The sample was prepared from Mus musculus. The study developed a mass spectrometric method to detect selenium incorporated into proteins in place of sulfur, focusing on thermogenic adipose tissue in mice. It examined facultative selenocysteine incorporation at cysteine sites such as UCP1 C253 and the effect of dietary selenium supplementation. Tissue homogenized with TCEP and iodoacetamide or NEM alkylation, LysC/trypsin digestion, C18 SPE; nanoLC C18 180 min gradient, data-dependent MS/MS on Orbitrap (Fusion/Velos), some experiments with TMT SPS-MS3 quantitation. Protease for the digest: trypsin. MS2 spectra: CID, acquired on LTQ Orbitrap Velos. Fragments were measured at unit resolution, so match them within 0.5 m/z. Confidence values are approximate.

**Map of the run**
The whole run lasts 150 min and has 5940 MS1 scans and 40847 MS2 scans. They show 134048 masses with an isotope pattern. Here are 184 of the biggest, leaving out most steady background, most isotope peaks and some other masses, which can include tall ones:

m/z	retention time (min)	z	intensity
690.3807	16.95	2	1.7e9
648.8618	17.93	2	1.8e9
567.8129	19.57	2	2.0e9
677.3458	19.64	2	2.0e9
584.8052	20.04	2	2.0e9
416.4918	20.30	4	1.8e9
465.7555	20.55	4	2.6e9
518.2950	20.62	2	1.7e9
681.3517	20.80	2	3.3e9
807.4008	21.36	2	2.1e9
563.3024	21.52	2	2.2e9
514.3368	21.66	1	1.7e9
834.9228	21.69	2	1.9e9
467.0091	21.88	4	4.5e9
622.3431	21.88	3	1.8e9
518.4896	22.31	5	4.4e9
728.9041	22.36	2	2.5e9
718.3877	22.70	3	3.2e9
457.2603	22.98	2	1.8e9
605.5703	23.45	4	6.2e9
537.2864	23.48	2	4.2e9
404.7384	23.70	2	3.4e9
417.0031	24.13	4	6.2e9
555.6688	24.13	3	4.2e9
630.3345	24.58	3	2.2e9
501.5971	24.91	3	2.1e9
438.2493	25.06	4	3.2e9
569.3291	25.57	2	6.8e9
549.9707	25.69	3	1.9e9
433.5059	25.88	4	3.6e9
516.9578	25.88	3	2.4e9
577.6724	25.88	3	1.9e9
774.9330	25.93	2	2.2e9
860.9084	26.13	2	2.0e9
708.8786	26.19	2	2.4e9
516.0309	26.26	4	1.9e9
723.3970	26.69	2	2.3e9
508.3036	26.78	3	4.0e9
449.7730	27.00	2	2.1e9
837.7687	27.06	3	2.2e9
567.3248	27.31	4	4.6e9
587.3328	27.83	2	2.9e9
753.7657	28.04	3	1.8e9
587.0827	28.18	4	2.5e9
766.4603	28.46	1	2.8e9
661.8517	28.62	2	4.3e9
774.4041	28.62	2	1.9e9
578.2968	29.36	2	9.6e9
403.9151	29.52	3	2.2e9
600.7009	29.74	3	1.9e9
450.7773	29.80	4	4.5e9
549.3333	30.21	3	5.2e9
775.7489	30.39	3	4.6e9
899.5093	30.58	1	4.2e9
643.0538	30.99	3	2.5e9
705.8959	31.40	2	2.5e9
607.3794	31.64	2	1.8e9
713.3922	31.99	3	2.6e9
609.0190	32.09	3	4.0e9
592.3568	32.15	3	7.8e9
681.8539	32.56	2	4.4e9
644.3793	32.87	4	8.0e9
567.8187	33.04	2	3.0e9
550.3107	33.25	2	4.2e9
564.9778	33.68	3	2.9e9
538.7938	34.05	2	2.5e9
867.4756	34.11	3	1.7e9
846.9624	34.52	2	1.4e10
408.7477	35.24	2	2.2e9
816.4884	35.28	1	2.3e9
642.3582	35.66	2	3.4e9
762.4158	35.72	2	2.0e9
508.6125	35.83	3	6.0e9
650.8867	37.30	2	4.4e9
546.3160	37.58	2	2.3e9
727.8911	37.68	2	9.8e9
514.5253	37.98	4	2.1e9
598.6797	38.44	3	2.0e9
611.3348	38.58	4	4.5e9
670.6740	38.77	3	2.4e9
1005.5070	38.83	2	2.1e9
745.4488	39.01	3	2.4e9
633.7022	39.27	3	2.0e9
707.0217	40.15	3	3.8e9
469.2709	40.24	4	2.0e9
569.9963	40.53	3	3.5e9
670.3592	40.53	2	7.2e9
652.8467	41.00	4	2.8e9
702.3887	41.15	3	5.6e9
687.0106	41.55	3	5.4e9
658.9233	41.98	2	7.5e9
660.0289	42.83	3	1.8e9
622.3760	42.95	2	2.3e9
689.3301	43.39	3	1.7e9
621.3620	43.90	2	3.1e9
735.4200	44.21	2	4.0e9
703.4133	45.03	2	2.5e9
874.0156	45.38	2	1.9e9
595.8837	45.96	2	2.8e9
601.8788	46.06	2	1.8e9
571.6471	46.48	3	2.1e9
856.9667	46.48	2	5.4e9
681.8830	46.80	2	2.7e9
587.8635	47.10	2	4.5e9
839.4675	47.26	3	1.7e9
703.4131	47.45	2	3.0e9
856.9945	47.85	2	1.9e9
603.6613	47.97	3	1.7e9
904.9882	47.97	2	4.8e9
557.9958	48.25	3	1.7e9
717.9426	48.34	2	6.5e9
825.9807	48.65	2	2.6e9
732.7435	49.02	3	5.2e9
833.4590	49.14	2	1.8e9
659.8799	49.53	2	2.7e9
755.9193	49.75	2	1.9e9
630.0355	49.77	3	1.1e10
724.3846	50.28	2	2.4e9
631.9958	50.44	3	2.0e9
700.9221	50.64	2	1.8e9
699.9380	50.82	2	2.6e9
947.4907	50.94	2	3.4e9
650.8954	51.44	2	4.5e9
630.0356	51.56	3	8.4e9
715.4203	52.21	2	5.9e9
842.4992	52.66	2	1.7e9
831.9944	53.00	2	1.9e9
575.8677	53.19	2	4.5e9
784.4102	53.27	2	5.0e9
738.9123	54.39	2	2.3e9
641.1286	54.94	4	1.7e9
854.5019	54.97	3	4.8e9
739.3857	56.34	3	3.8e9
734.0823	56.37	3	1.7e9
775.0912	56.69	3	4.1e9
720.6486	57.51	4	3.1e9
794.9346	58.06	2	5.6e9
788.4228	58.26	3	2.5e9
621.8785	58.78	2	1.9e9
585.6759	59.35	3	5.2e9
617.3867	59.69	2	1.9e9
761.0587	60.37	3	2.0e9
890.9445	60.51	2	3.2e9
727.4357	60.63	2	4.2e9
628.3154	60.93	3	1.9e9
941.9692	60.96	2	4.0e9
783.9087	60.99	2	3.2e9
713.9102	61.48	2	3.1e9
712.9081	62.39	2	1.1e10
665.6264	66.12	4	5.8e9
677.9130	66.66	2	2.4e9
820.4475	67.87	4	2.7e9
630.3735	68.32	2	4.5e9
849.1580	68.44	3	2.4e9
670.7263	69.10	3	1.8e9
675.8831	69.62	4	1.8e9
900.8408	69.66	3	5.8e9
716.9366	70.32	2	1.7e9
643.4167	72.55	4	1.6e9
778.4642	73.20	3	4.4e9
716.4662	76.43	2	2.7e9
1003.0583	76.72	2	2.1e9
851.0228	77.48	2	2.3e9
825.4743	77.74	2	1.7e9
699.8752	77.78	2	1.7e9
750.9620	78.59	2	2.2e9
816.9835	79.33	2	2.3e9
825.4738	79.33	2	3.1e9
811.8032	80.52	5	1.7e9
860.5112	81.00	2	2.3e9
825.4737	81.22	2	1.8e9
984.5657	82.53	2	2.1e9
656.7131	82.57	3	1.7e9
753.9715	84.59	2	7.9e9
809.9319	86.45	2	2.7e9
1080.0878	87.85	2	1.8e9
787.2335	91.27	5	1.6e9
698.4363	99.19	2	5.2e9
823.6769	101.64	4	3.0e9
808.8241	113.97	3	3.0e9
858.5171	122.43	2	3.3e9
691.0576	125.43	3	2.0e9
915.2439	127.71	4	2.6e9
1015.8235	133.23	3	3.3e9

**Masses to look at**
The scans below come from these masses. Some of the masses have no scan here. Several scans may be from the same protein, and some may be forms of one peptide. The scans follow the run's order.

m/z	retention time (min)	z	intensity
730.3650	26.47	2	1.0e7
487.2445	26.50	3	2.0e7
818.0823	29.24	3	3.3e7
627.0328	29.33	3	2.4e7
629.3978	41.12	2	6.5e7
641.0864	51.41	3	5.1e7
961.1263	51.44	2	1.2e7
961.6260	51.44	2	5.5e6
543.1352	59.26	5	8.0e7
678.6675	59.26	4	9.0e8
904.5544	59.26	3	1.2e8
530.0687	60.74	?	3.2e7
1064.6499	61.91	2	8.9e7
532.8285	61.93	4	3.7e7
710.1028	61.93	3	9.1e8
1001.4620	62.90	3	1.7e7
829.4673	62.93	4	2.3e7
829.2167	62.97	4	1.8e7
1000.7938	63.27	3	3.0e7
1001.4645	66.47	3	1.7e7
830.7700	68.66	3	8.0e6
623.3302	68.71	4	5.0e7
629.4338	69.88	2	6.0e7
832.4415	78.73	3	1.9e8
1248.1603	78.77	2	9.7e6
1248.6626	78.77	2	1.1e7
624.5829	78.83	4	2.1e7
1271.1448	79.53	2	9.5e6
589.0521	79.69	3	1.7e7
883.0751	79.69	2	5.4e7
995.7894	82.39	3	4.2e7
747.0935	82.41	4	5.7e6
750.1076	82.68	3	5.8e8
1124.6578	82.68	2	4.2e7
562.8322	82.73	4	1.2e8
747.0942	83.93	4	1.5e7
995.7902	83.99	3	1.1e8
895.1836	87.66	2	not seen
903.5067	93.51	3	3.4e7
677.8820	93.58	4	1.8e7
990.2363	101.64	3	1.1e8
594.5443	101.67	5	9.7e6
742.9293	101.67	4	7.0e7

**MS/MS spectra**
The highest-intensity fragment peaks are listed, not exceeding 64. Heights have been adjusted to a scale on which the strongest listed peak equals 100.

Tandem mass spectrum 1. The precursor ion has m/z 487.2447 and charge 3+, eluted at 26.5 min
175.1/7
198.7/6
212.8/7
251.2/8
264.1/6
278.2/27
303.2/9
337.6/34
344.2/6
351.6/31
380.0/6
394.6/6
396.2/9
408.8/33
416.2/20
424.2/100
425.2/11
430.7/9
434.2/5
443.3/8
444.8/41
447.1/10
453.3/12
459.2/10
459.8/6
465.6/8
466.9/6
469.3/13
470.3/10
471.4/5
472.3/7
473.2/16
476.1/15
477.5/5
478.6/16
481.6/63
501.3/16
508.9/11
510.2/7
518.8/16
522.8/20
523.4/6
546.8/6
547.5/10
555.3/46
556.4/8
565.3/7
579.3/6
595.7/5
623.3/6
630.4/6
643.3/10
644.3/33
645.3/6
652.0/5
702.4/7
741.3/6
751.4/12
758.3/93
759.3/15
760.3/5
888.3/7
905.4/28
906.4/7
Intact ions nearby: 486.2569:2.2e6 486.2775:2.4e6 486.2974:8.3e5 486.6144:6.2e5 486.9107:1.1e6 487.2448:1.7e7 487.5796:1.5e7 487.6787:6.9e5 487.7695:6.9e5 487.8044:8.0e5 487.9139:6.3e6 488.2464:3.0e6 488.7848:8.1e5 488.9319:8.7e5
Putative peptide: (tmt)-GHMFNC(nem)IQR - 99%
From: Glutathione S-transferase 3, mitochondrial (Mgst3, Q9CPU4)
Matched peaks: y1 = 175.1; b3 2+ = 278.2; y2 = 303.2; b4 2+ = 351.6; a2 = 396.2; b5 2+ = 408.8; y3 = 416.2; b2 = 424.2; b2 isotope = 425.2; y6 2+ = 453.3; precursor-H2O 3+ = 481.6; y7 2+ = 518.8; b6 2+ = 522.8; b3 = 555.3; b3 isotope = 556.4; b7 2+ = 579.3; b8 2+ = 643.3; y4 = 644.3; y4 isotope = 645.3; b4 = 702.4; y5-NH3 = 741.3; y5 = 758.3; y5 isotope = 759.3; y6-NH3 = 888.3; y6 = 905.4; y6 isotope = 906.4

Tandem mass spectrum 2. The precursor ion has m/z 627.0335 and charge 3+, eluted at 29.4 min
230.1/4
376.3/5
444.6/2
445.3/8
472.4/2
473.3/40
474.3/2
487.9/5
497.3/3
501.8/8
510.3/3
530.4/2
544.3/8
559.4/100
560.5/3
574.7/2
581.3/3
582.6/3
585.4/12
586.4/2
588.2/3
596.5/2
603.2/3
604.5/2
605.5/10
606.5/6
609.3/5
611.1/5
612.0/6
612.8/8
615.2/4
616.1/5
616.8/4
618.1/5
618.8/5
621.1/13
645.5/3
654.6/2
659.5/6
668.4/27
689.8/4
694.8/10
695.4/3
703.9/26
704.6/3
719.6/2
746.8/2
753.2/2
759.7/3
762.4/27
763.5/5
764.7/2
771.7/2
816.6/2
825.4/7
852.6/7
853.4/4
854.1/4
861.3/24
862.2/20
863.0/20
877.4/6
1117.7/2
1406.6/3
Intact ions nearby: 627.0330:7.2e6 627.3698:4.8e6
Putative peptide: (tmt)-MK(tmt)GNLDMSAPK(tmt) - 99%
From: AHNAK nucleoprotein (Ahnak, E9Q616)
Matched peaks: y1 = 376.3; b4 2+ = 445.3; y2 = 473.3; y2 isotope = 474.3; b5 2+ = 501.8; y3 = 544.3; b6 2+ = 559.4; y9 2+ = 581.3; precursor-H2O 3+ = 621.1; b8 2+ = 668.4; b9-H2O 2+ = 694.8; b9 2+ = 703.9; y5 = 762.4; y5 isotope = 763.5; y6 = 877.4; b6 = 1117.7

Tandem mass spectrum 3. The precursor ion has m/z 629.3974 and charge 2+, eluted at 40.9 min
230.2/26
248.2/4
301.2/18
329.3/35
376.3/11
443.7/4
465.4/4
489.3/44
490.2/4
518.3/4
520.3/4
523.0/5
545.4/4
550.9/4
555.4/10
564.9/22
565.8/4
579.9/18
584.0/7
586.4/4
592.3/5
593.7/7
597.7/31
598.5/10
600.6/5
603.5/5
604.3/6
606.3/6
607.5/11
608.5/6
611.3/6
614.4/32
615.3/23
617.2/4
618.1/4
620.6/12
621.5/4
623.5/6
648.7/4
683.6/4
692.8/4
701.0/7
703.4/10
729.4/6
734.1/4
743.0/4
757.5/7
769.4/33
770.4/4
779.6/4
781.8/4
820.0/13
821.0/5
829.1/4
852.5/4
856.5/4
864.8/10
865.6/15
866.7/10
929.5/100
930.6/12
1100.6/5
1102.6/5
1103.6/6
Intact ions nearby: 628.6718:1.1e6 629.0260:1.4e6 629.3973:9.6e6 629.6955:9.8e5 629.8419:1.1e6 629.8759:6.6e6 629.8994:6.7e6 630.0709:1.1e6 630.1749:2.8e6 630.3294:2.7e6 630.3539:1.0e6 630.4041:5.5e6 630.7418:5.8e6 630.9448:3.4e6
Putative peptide: (tmt)-VPEVDIK(tmt) - 90%
From: AHNAK nucleoprotein (Ahnak, E9Q616)
Matched peaks: a1 = 301.2; b1 = 329.3; y1 = 376.3; y6 2+ = 465.4; y2 = 489.3; y2 isotope = 490.2; b3 = 555.4; y3-H2O = 586.4; y3 = 604.3; precursor-H2O 2+ = 620.6; y4 = 703.4; b5 = 769.4; b5 isotope = 770.4; y6 = 929.5; y6 isotope = 930.6

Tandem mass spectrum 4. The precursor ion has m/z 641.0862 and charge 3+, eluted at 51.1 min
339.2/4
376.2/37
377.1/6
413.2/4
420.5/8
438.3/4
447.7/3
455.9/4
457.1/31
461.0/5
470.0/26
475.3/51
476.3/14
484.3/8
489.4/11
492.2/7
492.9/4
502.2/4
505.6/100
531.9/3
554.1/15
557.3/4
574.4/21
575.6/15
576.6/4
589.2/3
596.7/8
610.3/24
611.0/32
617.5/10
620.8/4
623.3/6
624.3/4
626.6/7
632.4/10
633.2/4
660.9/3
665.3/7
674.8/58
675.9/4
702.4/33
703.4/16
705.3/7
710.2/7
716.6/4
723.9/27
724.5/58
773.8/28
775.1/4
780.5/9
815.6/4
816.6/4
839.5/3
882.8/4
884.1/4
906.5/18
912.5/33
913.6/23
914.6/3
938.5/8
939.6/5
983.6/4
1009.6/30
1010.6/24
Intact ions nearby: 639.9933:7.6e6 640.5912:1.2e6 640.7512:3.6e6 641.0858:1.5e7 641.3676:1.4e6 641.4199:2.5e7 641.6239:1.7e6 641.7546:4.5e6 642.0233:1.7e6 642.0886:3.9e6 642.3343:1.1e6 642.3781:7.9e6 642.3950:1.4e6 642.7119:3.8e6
Putative peptide: (tmt)-RGPVVTVAPLGAVVK(tmt) - 99%
From: Peroxisomal leader peptide-processing protease (Tysnd1, Q9DBA6)
Matched peaks: y1 = 376.2; y1 isotope = 377.1; y7 2+ = 457.1; b7 2+ = 470.0; y2 = 475.3; y2 isotope = 476.3; b8 2+ = 505.6; b9 2+ = 554.1; y3-NH3 = 557.3; y3 = 574.4; b10 2+ = 610.3; b12 2+ = 674.8; y5 = 702.4; y5 isotope = 703.4; b13 2+ = 723.9; b14 2+ = 773.8; y6 = 815.6; b6 = 839.5; y7 = 912.5; y7 isotope = 913.6; b7 = 938.5; b7 isotope = 939.6; y8 = 983.6; b8 = 1009.6; b8 isotope = 1010.6

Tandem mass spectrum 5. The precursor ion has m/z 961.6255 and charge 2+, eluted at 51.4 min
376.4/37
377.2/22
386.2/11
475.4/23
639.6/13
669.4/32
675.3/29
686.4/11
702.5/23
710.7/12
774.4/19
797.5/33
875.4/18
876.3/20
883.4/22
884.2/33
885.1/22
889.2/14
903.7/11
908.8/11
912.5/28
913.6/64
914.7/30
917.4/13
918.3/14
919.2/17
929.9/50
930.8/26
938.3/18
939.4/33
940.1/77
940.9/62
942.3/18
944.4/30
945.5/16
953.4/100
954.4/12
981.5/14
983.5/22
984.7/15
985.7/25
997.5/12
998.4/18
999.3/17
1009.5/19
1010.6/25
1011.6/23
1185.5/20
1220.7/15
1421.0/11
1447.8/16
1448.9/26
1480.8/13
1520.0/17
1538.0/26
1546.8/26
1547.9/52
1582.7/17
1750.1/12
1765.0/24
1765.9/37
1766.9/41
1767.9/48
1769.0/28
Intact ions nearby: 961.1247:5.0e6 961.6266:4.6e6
Putative peptide: (tmt)-RGPVVTVAPLGAVVK(tmt) via the M+1 peak - 40%
From: Peroxisomal leader peptide-processing protease (Tysnd1, Q9DBA6), if the peptide is right
Matched peaks: y1 = 376.4; b1 = 386.2; y2 = 475.4; b4 = 639.6; y5 = 702.5; y6-H2O = 797.5; y7 = 912.5; y8 = 983.5; y8 isotope = 984.7; b8 = 1009.5

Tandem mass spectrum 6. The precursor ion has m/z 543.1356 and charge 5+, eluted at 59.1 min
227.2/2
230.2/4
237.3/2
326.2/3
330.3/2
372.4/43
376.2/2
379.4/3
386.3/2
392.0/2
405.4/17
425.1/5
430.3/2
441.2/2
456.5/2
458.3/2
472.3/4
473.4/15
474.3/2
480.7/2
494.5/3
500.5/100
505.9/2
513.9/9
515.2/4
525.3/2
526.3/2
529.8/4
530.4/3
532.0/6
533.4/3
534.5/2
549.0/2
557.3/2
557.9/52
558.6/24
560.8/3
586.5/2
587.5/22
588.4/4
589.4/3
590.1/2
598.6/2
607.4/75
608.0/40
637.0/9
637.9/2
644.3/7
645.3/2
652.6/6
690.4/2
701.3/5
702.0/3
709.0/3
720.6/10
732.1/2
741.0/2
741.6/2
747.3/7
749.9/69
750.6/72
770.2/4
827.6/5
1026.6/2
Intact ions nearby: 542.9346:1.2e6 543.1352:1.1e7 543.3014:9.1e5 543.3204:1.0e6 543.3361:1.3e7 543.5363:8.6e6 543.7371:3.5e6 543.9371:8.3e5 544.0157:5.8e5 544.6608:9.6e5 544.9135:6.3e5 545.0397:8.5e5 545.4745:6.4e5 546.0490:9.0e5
Putative peptide: (tmt)-VEGEIK(tmt)VPEVDIK(tmt)DPK(tmt) - 99%
From: AHNAK nucleoprotein (Ahnak, E9Q616)
Matched peaks: b2 = 458.3; y2 = 473.4; y2 isotope = 474.3; y9 3+ = 500.5; b3 = 515.2; b6 2+ = 557.9; y6 2+ = 587.5; b7 2+ = 607.4; y7 2+ = 637.0; b4 = 644.3; b4 isotope = 645.3; y8 2+ = 701.3; b9 2+ = 720.6; y9 2+ = 749.9; b10 2+ = 770.2; b11 2+ = 827.6

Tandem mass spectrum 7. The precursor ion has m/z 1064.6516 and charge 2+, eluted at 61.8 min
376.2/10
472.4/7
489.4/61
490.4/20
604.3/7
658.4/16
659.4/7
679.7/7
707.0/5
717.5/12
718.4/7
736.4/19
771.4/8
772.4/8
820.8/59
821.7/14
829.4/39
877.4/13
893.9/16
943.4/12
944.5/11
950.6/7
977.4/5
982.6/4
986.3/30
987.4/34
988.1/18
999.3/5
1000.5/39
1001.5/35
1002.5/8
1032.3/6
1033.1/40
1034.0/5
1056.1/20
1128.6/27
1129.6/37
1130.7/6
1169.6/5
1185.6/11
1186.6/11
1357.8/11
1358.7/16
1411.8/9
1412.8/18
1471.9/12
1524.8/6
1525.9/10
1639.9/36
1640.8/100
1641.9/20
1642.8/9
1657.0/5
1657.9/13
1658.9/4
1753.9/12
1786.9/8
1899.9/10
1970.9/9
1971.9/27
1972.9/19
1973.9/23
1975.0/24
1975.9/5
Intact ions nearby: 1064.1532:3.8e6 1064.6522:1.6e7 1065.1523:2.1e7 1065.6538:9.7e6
Putative peptide: (tmt)-IEGELK(tmt)GPELDLK(tmt) - 99%
From: AHNAK nucleoprotein (Ahnak, E9Q616)
Matched peaks: y1 = 376.2; y2 = 489.4; y2 isotope = 490.4; y3 = 604.3; b4 = 658.4; b4 isotope = 659.4; y8 2+ = 679.7; y4 = 717.5; y4 isotope = 718.4; y9 2+ = 736.4; b5 = 771.4; b11 2+ = 820.8; y11 2+ or y5-NH3 = 829.4; y12 2+ = 893.9; y6 = 943.4; y7-H2O = 982.6; y7 = 1000.5; b6 = 1128.6; b7 = 1185.6; y8 = 1357.8; b9 = 1411.8; b10 = 1524.8; b11 = 1639.9; y11 = 1657.0

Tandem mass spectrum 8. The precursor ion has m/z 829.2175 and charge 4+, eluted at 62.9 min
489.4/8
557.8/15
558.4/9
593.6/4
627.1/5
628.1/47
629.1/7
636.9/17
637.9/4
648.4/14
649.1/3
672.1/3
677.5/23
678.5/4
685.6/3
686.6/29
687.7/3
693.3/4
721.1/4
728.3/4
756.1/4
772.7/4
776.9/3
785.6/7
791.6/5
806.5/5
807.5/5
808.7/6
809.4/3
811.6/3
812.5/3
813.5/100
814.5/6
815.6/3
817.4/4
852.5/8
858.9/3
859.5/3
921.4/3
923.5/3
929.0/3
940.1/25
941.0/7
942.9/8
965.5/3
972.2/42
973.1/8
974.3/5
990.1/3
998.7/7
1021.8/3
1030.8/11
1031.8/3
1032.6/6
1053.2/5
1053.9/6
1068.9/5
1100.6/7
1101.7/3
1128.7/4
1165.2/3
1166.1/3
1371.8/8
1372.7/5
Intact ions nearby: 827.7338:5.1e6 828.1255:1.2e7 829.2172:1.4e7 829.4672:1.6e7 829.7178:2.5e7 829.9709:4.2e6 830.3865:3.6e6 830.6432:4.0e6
Putative peptide: (tmt)-LK(tmt)GEIDASVPEM(ox)EADLRGPQVDIK(tmt) - 99%
From: AHNAK nucleoprotein (Ahnak, E9Q616)
Matched peaks: y2 = 489.4; b6 2+ = 557.8; y9 2+ = 628.1; b8 2+ = 636.9; y15 3+ = 648.4; b9-H2O 2+ = 677.5; b9 2+ or y4-NH3 = 686.6; y12 2+ = 785.6; y5-H2O = 813.5; y14 2+ = 923.5; y15 2+ = 972.2; b15 2+ = 1030.8; y18 2+ = 1100.6; b17 2+ = 1165.2; b9 = 1371.8; b9 isotope = 1372.7

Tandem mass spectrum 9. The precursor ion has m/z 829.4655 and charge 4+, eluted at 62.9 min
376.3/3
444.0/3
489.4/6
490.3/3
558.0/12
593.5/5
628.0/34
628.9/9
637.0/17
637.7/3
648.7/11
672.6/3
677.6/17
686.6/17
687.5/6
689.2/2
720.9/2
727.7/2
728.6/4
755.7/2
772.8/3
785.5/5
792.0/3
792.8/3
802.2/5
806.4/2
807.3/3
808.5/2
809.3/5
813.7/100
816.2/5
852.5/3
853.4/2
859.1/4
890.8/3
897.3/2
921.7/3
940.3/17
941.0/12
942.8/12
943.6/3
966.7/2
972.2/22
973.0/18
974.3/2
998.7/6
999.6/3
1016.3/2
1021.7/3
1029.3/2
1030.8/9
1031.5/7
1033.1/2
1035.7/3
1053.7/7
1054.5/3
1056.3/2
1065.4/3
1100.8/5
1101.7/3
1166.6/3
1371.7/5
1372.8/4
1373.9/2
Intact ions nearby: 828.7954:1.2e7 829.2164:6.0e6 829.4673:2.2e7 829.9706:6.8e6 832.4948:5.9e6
Putative peptide: (tmt)-LK(tmt)GEIDASVPEM(ox)EADLRGPQVDIK(tmt) via the M+1 peak - 90%
From: AHNAK nucleoprotein (Ahnak, E9Q616)
Matched peaks: y1 = 376.3; b4 2+ = 444.0; y2 = 489.4; b6 2+ = 558.0; b7 2+ = 593.5; y9 2+ = 628.0; b8 2+ = 637.0; y15 3+ = 648.7; a2 = 672.6; b9-H2O 2+ = 677.6; b9 2+ = 686.6; y12 2+ = 785.5; y13 2+ = 859.1; b22 3+ = 942.8; y15 2+ = 972.2; b15 2+ = 1030.8; y17 2+ = 1065.4; y18 2+ = 1100.8; b9 = 1371.7; b9 isotope = 1372.8

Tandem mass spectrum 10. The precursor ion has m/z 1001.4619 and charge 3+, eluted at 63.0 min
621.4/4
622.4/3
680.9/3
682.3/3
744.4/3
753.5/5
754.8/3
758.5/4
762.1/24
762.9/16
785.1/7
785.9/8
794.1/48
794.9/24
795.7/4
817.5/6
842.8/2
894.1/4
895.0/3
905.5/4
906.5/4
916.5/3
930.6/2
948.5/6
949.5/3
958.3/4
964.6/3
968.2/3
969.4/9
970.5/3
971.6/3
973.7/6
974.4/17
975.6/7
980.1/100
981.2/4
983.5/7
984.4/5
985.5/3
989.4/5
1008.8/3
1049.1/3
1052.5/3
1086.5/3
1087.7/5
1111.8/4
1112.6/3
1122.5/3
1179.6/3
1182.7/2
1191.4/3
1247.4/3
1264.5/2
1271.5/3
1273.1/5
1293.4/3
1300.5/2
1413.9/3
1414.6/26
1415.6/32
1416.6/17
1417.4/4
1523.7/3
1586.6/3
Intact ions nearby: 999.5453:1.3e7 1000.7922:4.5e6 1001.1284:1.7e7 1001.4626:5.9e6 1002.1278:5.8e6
Putative peptide: (tmt)-VEYPVMYSTDPENGHM(ox)FNC(nem)IQR via the M+2 peak - 60%; alternatively (tmt)-VEYPVMYSTDPEN(deam)GHM(ox)FNC(nem)IQR via the M+1 peak - 35%
The 1 Da shift has two readings: isotope or deamidation.
From: Glutathione S-transferase 3, mitochondrial (Mgst3, Q9CPU4)
Matched peaks under the best match: b3 = 621.4; y18 3+ = 762.1; y12 2+ or y19 3+ = 794.1; b5 = 817.5; y6 = 905.5; b6 = 948.5; b6 isotope = 949.5; y7 = 1052.5; b7 = 1111.8; b7 isotope = 1112.6; b21 2+ = 1413.9; b10 = 1414.6; y12 = 1586.6

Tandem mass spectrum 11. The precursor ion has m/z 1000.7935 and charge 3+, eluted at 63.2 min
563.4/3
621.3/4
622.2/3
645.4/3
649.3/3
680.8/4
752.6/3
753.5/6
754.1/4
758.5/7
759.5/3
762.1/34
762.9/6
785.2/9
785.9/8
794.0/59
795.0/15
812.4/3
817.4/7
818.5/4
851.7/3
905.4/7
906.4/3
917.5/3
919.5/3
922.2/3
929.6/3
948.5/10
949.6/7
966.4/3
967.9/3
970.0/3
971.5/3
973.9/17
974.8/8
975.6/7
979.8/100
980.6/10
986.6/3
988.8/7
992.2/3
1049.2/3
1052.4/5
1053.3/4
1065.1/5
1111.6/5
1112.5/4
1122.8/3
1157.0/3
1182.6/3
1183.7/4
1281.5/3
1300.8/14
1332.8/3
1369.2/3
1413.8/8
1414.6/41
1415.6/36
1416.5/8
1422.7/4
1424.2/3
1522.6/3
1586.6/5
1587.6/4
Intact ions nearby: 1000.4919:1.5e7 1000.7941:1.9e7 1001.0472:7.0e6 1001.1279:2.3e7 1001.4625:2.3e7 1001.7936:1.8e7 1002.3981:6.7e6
Putative peptide: (tmt)-VEYPVMYSTDPENGHM(ox)FNC(nem)IQR - 99%
From: Glutathione S-transferase 3, mitochondrial (Mgst3, Q9CPU4)
Matched peaks: b3 = 621.3; y18 3+ = 762.1; y12-H2O 2+ or y12-NH3 2+ = 785.2; y12 2+ = 794.0; b5 = 817.4; b5 isotope = 818.5; y6 = 905.4; b6 = 948.5; b6 isotope = 949.6; y7 = 1052.4; y7 isotope = 1053.3; b7 = 1111.6; b7 isotope = 1112.5; b21 2+ = 1413.8; b10 = 1414.6; b10 isotope = 1415.6; y12 = 1586.6; y12 isotope = 1587.6

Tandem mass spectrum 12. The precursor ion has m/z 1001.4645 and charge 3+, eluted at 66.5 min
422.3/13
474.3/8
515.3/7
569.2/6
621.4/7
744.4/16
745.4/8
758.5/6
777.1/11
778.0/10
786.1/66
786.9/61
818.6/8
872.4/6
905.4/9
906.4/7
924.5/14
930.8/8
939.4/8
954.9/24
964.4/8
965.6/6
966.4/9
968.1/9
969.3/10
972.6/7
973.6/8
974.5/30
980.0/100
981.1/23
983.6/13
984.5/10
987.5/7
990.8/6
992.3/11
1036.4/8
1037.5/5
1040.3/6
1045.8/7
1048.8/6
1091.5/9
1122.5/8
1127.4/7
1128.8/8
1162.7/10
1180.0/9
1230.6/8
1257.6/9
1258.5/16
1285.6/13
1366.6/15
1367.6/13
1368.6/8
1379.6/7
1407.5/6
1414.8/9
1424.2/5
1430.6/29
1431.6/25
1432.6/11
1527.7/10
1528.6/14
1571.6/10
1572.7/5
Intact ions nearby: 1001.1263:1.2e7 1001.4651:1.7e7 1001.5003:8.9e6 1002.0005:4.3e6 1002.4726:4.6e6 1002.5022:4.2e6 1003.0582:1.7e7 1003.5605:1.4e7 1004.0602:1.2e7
Putative peptide: (tmt)-VEYPVM(ox)YSTDPEN(deam)GHMFNC(nem)IQR via the M+1 peak - 55%; alternatively (tmt)-VEYPVM(ox)YSTDPENGHMFNC(nem)IQR via the M+2 peak - 15%
The 1 Da shift has two readings: isotope or deamidation.
From: Glutathione S-transferase 3, mitochondrial (Mgst3, Q9CPU4), if the peptide is right
Matched peaks under the best match: b3 = 621.4; y5 = 758.5; y12 2+ = 786.1; y6 = 905.4; b6 = 964.4; b15-H2O 2+ = 974.5; b15 2+ = 983.6; y7 = 1036.4; y7 isotope = 1037.5; b17 2+ = 1122.5; b7 = 1127.4; b18 2+ = 1180.0; y9 = 1230.6; b10 = 1430.6; b10 isotope = 1431.6; b11 = 1527.7; y12 = 1571.6; y12 isotope = 1572.7

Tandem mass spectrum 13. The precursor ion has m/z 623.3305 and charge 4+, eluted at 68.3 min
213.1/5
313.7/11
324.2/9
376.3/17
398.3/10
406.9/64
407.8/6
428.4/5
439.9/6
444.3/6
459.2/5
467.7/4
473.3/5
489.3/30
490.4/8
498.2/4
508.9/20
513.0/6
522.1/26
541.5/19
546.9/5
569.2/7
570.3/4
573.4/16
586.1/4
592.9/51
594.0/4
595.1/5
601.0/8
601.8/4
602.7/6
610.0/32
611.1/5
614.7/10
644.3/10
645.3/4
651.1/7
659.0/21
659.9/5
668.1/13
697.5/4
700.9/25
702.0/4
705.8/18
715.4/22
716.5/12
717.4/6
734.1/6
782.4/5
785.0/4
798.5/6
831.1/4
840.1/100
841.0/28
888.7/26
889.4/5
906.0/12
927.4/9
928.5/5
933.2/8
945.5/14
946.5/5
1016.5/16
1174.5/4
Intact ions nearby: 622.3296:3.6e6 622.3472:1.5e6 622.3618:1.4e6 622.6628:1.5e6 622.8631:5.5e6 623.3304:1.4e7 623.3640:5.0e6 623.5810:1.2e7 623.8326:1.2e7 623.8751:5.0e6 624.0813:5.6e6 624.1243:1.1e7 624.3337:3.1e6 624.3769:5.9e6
Putative peptide: (tmt)-VDISAPDMDVHGPDWHLK(tmt) - 99%
From: AHNAK nucleoprotein (Ahnak, E9Q616)
Matched peaks: y3 2+ = 313.7; y1 = 376.3; y4 2+ or b6 2+ = 406.9; b2 = 444.3; y2 = 489.3; y2 isotope = 490.4; y11 3+ = 522.1; y7 2+ = 541.5; y13 3+ = 592.9; y8 2+ = 610.0; b4 = 644.3; b4 isotope = 645.3; b16 3+ = 668.1; b5-H2O = 697.5; b11 2+ or b17 3+ = 705.8; b5 = 715.4; b5 isotope = 716.5; b12 2+ = 734.1; y12 2+ or b14 2+ = 840.1; y13 2+ = 888.7; y5 or b7 = 927.4; b15 2+ = 933.2

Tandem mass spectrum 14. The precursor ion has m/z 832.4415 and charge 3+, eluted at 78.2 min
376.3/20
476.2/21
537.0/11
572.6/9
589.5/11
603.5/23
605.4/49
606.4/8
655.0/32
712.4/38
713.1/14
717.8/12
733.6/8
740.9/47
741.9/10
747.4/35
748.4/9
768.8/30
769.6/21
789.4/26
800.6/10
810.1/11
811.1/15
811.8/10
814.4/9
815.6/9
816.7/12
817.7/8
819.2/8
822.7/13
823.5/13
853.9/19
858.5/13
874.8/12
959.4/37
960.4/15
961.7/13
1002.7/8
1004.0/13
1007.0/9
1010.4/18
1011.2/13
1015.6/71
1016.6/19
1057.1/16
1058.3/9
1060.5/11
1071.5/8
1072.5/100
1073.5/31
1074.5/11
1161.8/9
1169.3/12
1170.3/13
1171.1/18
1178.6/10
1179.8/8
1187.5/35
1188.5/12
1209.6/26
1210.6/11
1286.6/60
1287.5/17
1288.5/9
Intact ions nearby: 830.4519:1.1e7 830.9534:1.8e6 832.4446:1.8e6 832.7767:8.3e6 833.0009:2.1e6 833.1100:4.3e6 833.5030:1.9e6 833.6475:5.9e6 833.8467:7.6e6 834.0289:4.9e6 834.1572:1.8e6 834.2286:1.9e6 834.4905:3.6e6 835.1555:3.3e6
Putative peptide: (tmt)-MDISAPDVEVHGPEWNLK(tmt) - 99%
From: AHNAK nucleoprotein (Ahnak, E9Q616)
Matched peaks: y1 = 376.3; b2 = 476.2; y7 2+ = 537.0; y8 2+ = 605.4; y9 2+ = 655.0; b11 2+ = 712.4; b12 2+ = 740.9; b5 = 747.4; b5 isotope = 748.4; y11 2+ = 768.8; y4 = 789.4; b14 2+ = 853.9; b7 = 959.4; b7 isotope = 960.4; b16 2+ = 1004.0; y16 2+ = 1010.4; y6 = 1015.6; y6 isotope = 1016.6; b17 2+ = 1060.5; y7 = 1072.5; y7 isotope = 1073.5; b9 = 1187.5; b9 isotope = 1188.5; y8 = 1209.6; y8 isotope = 1210.6; b10 = 1286.6; b10 isotope = 1287.5

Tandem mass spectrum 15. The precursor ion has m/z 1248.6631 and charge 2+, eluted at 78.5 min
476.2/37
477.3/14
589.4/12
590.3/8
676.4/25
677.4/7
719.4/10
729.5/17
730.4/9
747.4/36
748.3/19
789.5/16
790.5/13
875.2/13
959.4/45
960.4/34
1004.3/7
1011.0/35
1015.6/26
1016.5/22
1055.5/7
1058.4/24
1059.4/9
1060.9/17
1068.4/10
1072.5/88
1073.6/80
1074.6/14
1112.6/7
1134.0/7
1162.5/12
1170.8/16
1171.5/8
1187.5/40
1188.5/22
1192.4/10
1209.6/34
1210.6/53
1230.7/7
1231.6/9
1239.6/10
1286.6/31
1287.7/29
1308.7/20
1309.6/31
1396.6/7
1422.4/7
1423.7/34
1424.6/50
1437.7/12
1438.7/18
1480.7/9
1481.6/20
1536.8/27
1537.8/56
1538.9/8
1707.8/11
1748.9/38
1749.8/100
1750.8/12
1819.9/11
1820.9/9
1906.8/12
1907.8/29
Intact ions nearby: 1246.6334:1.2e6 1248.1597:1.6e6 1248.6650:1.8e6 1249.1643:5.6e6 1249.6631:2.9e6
Putative peptide: (tmt)-MDISAPDVEVHGPEWNLK(tmt) via the M+1 peak - 98%
From: AHNAK nucleoprotein (Ahnak, E9Q616)
Matched peaks: b2 = 476.2; b2 isotope = 477.3; b3 = 589.4; b4 = 676.4; b4 isotope = 677.4; a5 or y10 2+ = 719.4; b5 = 747.4; b5 isotope = 748.3; y4 or b13 2+ = 789.5; y13 2+ = 875.2; b7 = 959.4; b7 isotope = 960.4; y16 2+ = 1011.0; y6 = 1015.6; y7-NH3 = 1055.5; b8 = 1058.4; b8 isotope = 1059.4; y7 = 1072.5; b9 = 1187.5; b9 isotope = 1188.5; y8 = 1209.6; b10 = 1286.6; b10 isotope = 1287.7; y9 = 1308.7; b11 = 1423.7; y10 = 1437.7; b12 = 1480.7; y11 = 1536.8; y13 = 1748.9; y14 = 1819.9; y14 isotope = 1820.9; y15 = 1906.8

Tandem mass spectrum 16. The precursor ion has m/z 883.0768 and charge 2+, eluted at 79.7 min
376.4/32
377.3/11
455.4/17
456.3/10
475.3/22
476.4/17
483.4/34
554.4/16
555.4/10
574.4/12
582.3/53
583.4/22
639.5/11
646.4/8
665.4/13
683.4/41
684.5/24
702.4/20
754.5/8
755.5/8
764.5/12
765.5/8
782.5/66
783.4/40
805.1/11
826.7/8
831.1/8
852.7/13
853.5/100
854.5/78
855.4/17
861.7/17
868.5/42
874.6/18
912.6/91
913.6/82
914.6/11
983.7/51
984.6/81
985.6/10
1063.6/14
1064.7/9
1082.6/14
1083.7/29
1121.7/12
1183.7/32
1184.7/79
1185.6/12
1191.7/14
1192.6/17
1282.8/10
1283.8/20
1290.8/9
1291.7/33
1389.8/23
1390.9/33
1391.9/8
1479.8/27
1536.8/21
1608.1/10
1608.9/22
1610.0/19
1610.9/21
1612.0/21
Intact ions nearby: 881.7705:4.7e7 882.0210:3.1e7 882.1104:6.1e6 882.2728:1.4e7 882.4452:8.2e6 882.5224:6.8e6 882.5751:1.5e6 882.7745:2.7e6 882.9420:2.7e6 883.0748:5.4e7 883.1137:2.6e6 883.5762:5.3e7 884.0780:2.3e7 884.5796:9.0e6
Against scan 4, the neutral mass is about 156.10 Da lighter. The peaks in common include that scan's y1, y2, y3, y5, y7 and y8. Shifted by that mass: that scan's b6 to 683.4 (b5 here), b7 to 782.5 (b6 here), b8 to 853.5 (b7 here).
Putative peptide: (tmt)-GPVVTVAPLGAVVK(tmt) - 99%
From: Peroxisomal leader peptide-processing protease (Tysnd1, Q9DBA6)
Matched peaks: y1 = 376.4; y1 isotope = 377.3; a3 = 455.4; y2 = 475.3; b3 = 483.4; a4 = 554.4; y3 = 574.4; b4 = 582.3; b4 isotope = 583.4; b5-H2O = 665.4; b5 = 683.4; y5 = 702.4; a6 = 754.5; b6-H2O = 764.5; b6 = 782.5; b6 isotope = 783.4; b7 = 853.5; y7 = 912.6; y8 = 983.7; b9 = 1063.6; b9 isotope = 1064.7; y9 = 1082.6; y10 = 1183.7; b11 = 1191.7; y11 = 1282.8; b12 = 1290.8; b13 = 1389.8

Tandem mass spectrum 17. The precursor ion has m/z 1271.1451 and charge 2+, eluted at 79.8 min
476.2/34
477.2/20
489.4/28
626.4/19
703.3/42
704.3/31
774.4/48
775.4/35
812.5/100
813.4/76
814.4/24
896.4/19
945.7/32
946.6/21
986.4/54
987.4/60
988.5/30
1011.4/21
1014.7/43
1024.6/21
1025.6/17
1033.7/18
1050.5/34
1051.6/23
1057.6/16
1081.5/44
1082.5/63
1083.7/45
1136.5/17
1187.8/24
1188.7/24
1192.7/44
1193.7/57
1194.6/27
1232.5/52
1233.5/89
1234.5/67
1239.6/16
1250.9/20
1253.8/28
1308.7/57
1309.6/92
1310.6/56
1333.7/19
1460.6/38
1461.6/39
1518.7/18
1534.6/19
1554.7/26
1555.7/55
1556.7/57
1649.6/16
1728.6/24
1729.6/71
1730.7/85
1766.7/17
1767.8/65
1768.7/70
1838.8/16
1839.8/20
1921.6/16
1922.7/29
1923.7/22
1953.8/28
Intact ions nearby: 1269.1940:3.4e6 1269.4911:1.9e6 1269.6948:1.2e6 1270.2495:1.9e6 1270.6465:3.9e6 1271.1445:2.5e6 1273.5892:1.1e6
Putative peptide: (tmt)-MDINAPDMDVQGPDWHLK(tmt) via the M+1 peak - 90%; alternatively (tmt)-MDINAPDMDVQ(deam)GPDWHLK(tmt) - 5%
The 1 Da shift has two readings: isotope or deamidation.
From: AHNAK nucleoprotein (Ahnak, E9Q616)
Matched peaks under the best match: b2 = 476.2; y2 = 489.4; y3 = 626.4; b4 = 703.3; b5 = 774.4; y4 = 812.5; b7 = 986.4; y6 = 1024.6; y6 isotope = 1025.6; y7 = 1081.5; b9 = 1232.5; y9 = 1308.7; y11 = 1554.7; b14 = 1728.6

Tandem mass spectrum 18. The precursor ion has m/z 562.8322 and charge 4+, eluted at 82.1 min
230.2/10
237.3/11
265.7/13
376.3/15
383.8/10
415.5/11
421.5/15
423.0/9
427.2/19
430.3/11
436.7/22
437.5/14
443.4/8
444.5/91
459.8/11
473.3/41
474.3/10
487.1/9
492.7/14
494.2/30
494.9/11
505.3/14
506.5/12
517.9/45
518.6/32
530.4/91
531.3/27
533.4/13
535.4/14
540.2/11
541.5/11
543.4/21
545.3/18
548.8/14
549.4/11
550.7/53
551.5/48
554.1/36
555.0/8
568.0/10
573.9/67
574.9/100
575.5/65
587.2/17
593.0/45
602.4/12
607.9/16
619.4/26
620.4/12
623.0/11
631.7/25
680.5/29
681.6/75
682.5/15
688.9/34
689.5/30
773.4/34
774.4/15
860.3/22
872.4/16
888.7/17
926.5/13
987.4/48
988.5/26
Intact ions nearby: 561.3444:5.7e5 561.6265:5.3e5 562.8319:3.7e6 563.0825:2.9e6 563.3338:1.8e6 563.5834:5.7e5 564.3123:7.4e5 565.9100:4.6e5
Putative peptide: (tmt)-ISMPDVDLNFK(tmt)GPK(tmt) - 99%
From: AHNAK nucleoprotein (Ahnak, E9Q616)
Matched peaks: y2 2+ = 237.3; y3 2+ = 265.7; y1 = 376.3; y7 3+ = 421.5; b2 = 430.3; y4 2+ = 444.5; y2 = 473.3; y2 isotope = 474.3; b7 2+ = 494.2; y5 2+ = 517.9; y3 = 530.4; y3 isotope = 531.3; a3 = 533.4; b3-H2O = 543.4; b8 2+ = 550.7; y6 2+ = 574.9; b9 2+ = 607.9; y7 2+ = 631.7; b10 2+ = 681.6; y8 2+ = 688.9; b5 = 773.4; b5 isotope = 774.4; b11 2+ = 860.3; b6 = 872.4; b12 2+ = 888.7; b7 = 987.4; b7 isotope = 988.5

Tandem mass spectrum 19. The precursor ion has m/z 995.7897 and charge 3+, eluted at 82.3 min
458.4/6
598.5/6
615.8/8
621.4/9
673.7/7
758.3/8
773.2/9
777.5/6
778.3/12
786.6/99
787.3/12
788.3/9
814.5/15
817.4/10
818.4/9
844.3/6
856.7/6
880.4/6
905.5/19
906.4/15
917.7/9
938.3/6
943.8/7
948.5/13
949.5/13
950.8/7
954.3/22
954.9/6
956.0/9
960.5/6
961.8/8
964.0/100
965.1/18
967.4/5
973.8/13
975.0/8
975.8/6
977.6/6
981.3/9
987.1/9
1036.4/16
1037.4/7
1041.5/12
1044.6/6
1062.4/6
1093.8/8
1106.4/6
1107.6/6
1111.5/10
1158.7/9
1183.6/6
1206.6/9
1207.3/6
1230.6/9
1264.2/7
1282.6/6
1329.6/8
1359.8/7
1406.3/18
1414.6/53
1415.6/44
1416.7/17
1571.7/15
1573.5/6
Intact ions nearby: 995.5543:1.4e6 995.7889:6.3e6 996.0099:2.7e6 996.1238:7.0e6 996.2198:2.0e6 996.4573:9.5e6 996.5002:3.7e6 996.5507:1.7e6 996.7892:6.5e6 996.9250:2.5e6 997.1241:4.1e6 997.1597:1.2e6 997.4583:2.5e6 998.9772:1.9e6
Compared with scan 11, this peptide measures about 15.01 Da lighter. Shared peaks include scan 11's b3, b5, b6, b7, b10 and y6. Moved by the same mass, divided by the ion's charge: scan 11's b21 2+ to 1406.3, y12 to 1571.7, y12 2+ to 786.6.
Putative peptide: (tmt)-VEYPVMYSTDPEN(deam)GHMFNC(nem)IQR - 95%
From: Glutathione S-transferase 3, mitochondrial (Mgst3, Q9CPU4)
Matched peaks: y9 2+ = 615.8; b3 = 621.4; y5 = 758.3; y12-H2O 2+ = 777.5; y12 2+ = 786.6; b5 = 817.4; y13 2+ = 844.3; y6 = 905.5; b6 = 948.5; y7 = 1036.4; y7 isotope = 1037.4; b16 2+ = 1041.5; b7 = 1111.5; y9 = 1230.6; b21 2+ = 1406.3; b10 = 1414.6; b10 isotope = 1415.6; y12 = 1571.7

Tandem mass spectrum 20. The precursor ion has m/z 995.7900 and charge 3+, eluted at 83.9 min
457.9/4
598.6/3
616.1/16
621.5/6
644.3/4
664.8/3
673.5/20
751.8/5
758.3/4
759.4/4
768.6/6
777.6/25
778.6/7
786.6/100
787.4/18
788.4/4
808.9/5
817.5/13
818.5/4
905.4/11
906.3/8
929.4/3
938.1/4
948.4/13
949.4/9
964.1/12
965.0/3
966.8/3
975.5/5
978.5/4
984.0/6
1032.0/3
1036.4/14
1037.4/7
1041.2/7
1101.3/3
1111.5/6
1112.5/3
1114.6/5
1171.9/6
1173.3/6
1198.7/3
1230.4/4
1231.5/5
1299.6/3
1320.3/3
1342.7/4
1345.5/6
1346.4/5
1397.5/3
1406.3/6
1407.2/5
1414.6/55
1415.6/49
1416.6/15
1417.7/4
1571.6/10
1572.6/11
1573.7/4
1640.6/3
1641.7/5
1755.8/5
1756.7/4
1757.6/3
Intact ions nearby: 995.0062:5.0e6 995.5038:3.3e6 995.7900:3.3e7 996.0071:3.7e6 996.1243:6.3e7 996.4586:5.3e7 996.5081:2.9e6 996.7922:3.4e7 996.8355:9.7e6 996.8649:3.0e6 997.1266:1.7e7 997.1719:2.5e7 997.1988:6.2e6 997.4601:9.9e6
Same precursor as scan 19, but 2 min later. Shared peaks include that scan's b10, y5, y6, y7, y9, y9 2+, y12 and y12 2+.
Putative peptide: (tmt)-VEYPVMYSTDPEN(deam)GHMFNC(nem)IQR - 95%
From: Glutathione S-transferase 3, mitochondrial (Mgst3, Q9CPU4)
Matched peaks: y9 2+ = 616.1; y4 = 644.3; y10 2+ = 673.5; y5 = 758.3; y12-H2O 2+ or y12-NH3 2+ = 777.6; y12 2+ = 786.6; b5 = 817.5; b5 isotope = 818.5; y6 = 905.4; y6 isotope = 906.3; b6 = 948.4; b6 isotope = 949.4; b15 2+ = 975.5; y7 = 1036.4; y7 isotope = 1037.4; b7 = 1111.5; b7 isotope = 1112.5; b17 2+ = 1114.6; y9 = 1230.4; b9 = 1299.6; y10 = 1345.5; y10 isotope = 1346.4; b10 = 1414.6; b10 isotope = 1415.6; y12 = 1571.6; y12 isotope = 1572.6; b12 = 1640.6; b13 = 1755.8; b13 isotope = 1756.7

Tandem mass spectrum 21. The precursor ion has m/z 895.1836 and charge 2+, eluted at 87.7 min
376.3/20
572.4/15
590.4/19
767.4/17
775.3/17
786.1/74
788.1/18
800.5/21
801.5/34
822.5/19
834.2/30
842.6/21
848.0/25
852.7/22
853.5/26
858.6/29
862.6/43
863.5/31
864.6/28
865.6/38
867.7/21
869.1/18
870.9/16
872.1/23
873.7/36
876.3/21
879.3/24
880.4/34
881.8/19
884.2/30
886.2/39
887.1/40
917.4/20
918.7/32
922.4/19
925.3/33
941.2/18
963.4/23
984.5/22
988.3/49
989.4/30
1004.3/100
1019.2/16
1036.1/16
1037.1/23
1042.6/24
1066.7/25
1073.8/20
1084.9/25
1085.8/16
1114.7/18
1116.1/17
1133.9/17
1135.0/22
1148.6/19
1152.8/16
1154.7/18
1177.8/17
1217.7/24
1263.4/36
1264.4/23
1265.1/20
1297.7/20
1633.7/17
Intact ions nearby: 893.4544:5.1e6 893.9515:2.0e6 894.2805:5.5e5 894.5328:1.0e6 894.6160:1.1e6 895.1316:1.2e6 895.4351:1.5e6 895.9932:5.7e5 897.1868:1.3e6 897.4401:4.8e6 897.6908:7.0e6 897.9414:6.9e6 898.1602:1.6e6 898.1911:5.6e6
Putative peptide: unidentified

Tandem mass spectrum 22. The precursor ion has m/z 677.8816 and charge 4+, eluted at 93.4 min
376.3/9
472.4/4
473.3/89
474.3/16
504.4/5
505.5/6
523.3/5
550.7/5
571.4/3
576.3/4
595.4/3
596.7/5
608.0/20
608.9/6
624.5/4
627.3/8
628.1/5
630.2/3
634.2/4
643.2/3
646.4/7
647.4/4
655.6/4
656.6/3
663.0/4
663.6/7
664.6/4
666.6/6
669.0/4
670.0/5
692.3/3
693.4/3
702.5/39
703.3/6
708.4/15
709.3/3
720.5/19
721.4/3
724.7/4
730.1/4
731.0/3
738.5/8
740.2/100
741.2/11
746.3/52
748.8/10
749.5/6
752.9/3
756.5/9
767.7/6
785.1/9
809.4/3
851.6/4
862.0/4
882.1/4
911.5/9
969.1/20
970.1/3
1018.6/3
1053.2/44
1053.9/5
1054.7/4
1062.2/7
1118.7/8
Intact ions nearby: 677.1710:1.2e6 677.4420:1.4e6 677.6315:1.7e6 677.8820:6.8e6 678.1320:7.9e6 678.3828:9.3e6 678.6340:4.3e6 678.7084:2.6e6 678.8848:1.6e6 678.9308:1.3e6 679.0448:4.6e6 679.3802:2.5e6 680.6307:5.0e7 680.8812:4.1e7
Putative peptide: (tmt)-FSMPGFK(tmt)GEGPEVDVSLPK(tmt) - 99%
From: AHNAK nucleoprotein (Ahnak, E9Q616)
Matched peaks: y1 = 376.3; y2 = 473.3; y2 isotope = 474.3; b3 = 595.4; b7 2+ = 627.3; b4 = 692.3; b9 2+ = 720.5; b10-H2O 2+ = 740.2; b10 2+ = 748.8; b12 2+ = 862.0; b13 2+ = 911.5; b14 2+ = 969.1; b15 2+ = 1018.6; b16-H2O 2+ = 1053.2; b16 2+ = 1062.2; b17 2+ = 1118.7

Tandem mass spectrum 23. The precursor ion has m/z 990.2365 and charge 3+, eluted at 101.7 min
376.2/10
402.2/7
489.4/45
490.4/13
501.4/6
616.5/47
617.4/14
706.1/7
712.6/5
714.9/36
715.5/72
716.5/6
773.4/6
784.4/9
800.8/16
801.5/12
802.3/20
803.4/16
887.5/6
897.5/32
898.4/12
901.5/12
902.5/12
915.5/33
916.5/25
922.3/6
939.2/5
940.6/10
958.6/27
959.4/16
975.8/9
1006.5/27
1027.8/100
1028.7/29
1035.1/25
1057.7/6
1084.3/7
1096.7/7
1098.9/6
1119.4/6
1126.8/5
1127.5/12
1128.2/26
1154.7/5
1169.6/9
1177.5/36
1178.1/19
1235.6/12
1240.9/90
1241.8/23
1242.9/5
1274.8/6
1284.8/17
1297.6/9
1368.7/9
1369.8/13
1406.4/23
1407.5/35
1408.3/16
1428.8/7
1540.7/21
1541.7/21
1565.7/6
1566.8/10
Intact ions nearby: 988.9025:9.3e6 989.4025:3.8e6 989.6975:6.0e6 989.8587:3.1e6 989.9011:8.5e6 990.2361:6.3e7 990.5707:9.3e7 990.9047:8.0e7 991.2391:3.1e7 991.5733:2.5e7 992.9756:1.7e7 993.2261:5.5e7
Putative peptide: (tmt)-GDVDVSIPNIEGDLK(tmt)GPSLDIK(tmt) - 99%
From: AHNAK nucleoprotein (Ahnak, E9Q616)
Matched peaks: y1 = 376.2; b2 = 402.2; y2 = 489.4; y2 isotope = 490.4; b3 = 501.4; b4 = 616.5; b4 isotope = 617.4; y9 2+ = 714.9; y11 2+ = 800.8; b6 = 802.3; a7 = 887.5; b7-H2O = 897.5; b7-H2O isotope = 898.4; y6 = 901.5; b7 = 915.5; b7 isotope = 916.5; y13 2+ = 922.3; y7-H2O = 940.6; y7 = 958.6; y7 isotope = 959.4; b15 2+ = 1006.5; y15 2+ = 1027.8; y16 2+ = 1084.3; b18 2+ = 1126.8; y17 2+ = 1128.2; y18 2+ = 1177.5; b20 2+ = 1240.9; b21 2+ = 1297.6; b11 = 1368.7; y9 = 1428.8; b13 = 1540.7; b13 isotope = 1541.7

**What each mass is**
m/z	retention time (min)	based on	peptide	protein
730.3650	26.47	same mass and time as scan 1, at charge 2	(tmt)-GHMFNC(nem)IQR	Mgst3
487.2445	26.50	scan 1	(tmt)-GHMFNC(nem)IQR	Mgst3
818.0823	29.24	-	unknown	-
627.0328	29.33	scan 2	(tmt)-MK(tmt)GNLDMSAPK(tmt)	Ahnak
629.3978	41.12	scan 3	(tmt)-VPEVDIK(tmt)	Ahnak
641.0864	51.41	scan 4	(tmt)-RGPVVTVAPLGAVVK(tmt)	Tysnd1
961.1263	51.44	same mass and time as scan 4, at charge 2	(tmt)-RGPVVTVAPLGAVVK(tmt)	Tysnd1
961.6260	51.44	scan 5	(tmt)-RGPVVTVAPLGAVVK(tmt) via the M+1 peak (only a guess)	Tysnd1, if the peptide is right
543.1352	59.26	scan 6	(tmt)-VEGEIK(tmt)VPEVDIK(tmt)DPK(tmt)	Ahnak
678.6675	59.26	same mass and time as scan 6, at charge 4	(tmt)-VEGEIK(tmt)VPEVDIK(tmt)DPK(tmt)	Ahnak
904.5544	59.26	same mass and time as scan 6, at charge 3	(tmt)-VEGEIK(tmt)VPEVDIK(tmt)DPK(tmt)	Ahnak
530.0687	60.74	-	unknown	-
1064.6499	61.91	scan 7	(tmt)-IEGELK(tmt)GPELDLK(tmt)	Ahnak
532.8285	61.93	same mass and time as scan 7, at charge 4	(tmt)-IEGELK(tmt)GPELDLK(tmt)	Ahnak
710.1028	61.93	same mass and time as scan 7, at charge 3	(tmt)-IEGELK(tmt)GPELDLK(tmt)	Ahnak
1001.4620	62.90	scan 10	(tmt)-VEYPVMYSTDPENGHM(ox)FNC(nem)IQR via the M+2 peak (uncertain)	Mgst3
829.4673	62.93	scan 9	(tmt)-LK(tmt)GEIDASVPEM(ox)EADLRGPQVDIK(tmt) via the M+1 peak	Ahnak
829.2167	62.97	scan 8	(tmt)-LK(tmt)GEIDASVPEM(ox)EADLRGPQVDIK(tmt)	Ahnak
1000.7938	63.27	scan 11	(tmt)-VEYPVMYSTDPENGHM(ox)FNC(nem)IQR	Mgst3
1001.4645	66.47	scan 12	(tmt)-VEYPVM(ox)YSTDPEN(deam)GHMFNC(nem)IQR via the M+1 peak (uncertain)	Mgst3, if the peptide is right
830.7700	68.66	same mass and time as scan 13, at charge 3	(tmt)-VDISAPDMDVHGPDWHLK(tmt)	Ahnak
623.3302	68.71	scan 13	(tmt)-VDISAPDMDVHGPDWHLK(tmt)	Ahnak
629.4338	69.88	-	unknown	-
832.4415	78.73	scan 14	(tmt)-MDISAPDVEVHGPEWNLK(tmt)	Ahnak
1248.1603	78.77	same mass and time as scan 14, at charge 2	(tmt)-MDISAPDVEVHGPEWNLK(tmt)	Ahnak
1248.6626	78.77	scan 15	(tmt)-MDISAPDVEVHGPEWNLK(tmt) via the M+1 peak	Ahnak
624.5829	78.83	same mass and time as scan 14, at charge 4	(tmt)-MDISAPDVEVHGPEWNLK(tmt)	Ahnak
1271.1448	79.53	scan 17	(tmt)-MDINAPDMDVQGPDWHLK(tmt) via the M+1 peak	Ahnak
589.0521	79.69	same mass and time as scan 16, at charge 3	(tmt)-GPVVTVAPLGAVVK(tmt)	Tysnd1
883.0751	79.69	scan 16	(tmt)-GPVVTVAPLGAVVK(tmt)	Tysnd1
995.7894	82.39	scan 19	(tmt)-VEYPVMYSTDPEN(deam)GHMFNC(nem)IQR	Mgst3
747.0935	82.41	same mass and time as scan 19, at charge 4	(tmt)-VEYPVMYSTDPEN(deam)GHMFNC(nem)IQR	Mgst3
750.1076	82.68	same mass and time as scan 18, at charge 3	(tmt)-ISMPDVDLNFK(tmt)GPK(tmt)	Ahnak
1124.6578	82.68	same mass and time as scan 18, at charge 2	(tmt)-ISMPDVDLNFK(tmt)GPK(tmt)	Ahnak
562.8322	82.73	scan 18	(tmt)-ISMPDVDLNFK(tmt)GPK(tmt)	Ahnak
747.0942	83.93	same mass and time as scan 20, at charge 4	(tmt)-VEYPVMYSTDPEN(deam)GHMFNC(nem)IQR	Mgst3
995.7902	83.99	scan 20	(tmt)-VEYPVMYSTDPEN(deam)GHMFNC(nem)IQR	Mgst3
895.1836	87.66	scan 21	unknown	-
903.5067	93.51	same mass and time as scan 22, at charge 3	(tmt)-FSMPGFK(tmt)GEGPEVDVSLPK(tmt)	Ahnak
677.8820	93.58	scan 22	(tmt)-FSMPGFK(tmt)GEGPEVDVSLPK(tmt)	Ahnak
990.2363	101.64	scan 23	(tmt)-GDVDVSIPNIEGDLK(tmt)GPSLDIK(tmt)	Ahnak
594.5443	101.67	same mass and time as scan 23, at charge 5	(tmt)-GDVDVSIPNIEGDLK(tmt)GPSLDIK(tmt)	Ahnak
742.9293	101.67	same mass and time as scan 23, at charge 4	(tmt)-GDVDVSIPNIEGDLK(tmt)GPSLDIK(tmt)	Ahnak

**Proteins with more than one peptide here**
- Scans 1, 10, 11, 19 and 20: 2 peptides of Glutathione S-transferase 3, mitochondrial (Mgst3, Q9CPU4). These scans cover residues 38-59 of its 153 residues. Scan 12 may belong here too.
- Scans 2, 3, 6, 7, 8, 9, 13, 14, 15, 17, 18, 22 and 23: 11 peptides of AHNAK nucleoprotein (Ahnak, E9Q616). These scans cover residues 616-633, 1080-1090, 1359-1376, 1893-1930, 2321-2333, 2596-2602, 2963-2984, 3338-3356, 3552-3567 and 4076-4093 of its 5656 residues.
- Scans 4 and 16: 2 peptides of Peroxisomal leader peptide-processing protease (Tysnd1, Q9DBA6). These scans cover residues 202-216 of its 568 residues. Scan 5 may belong here too.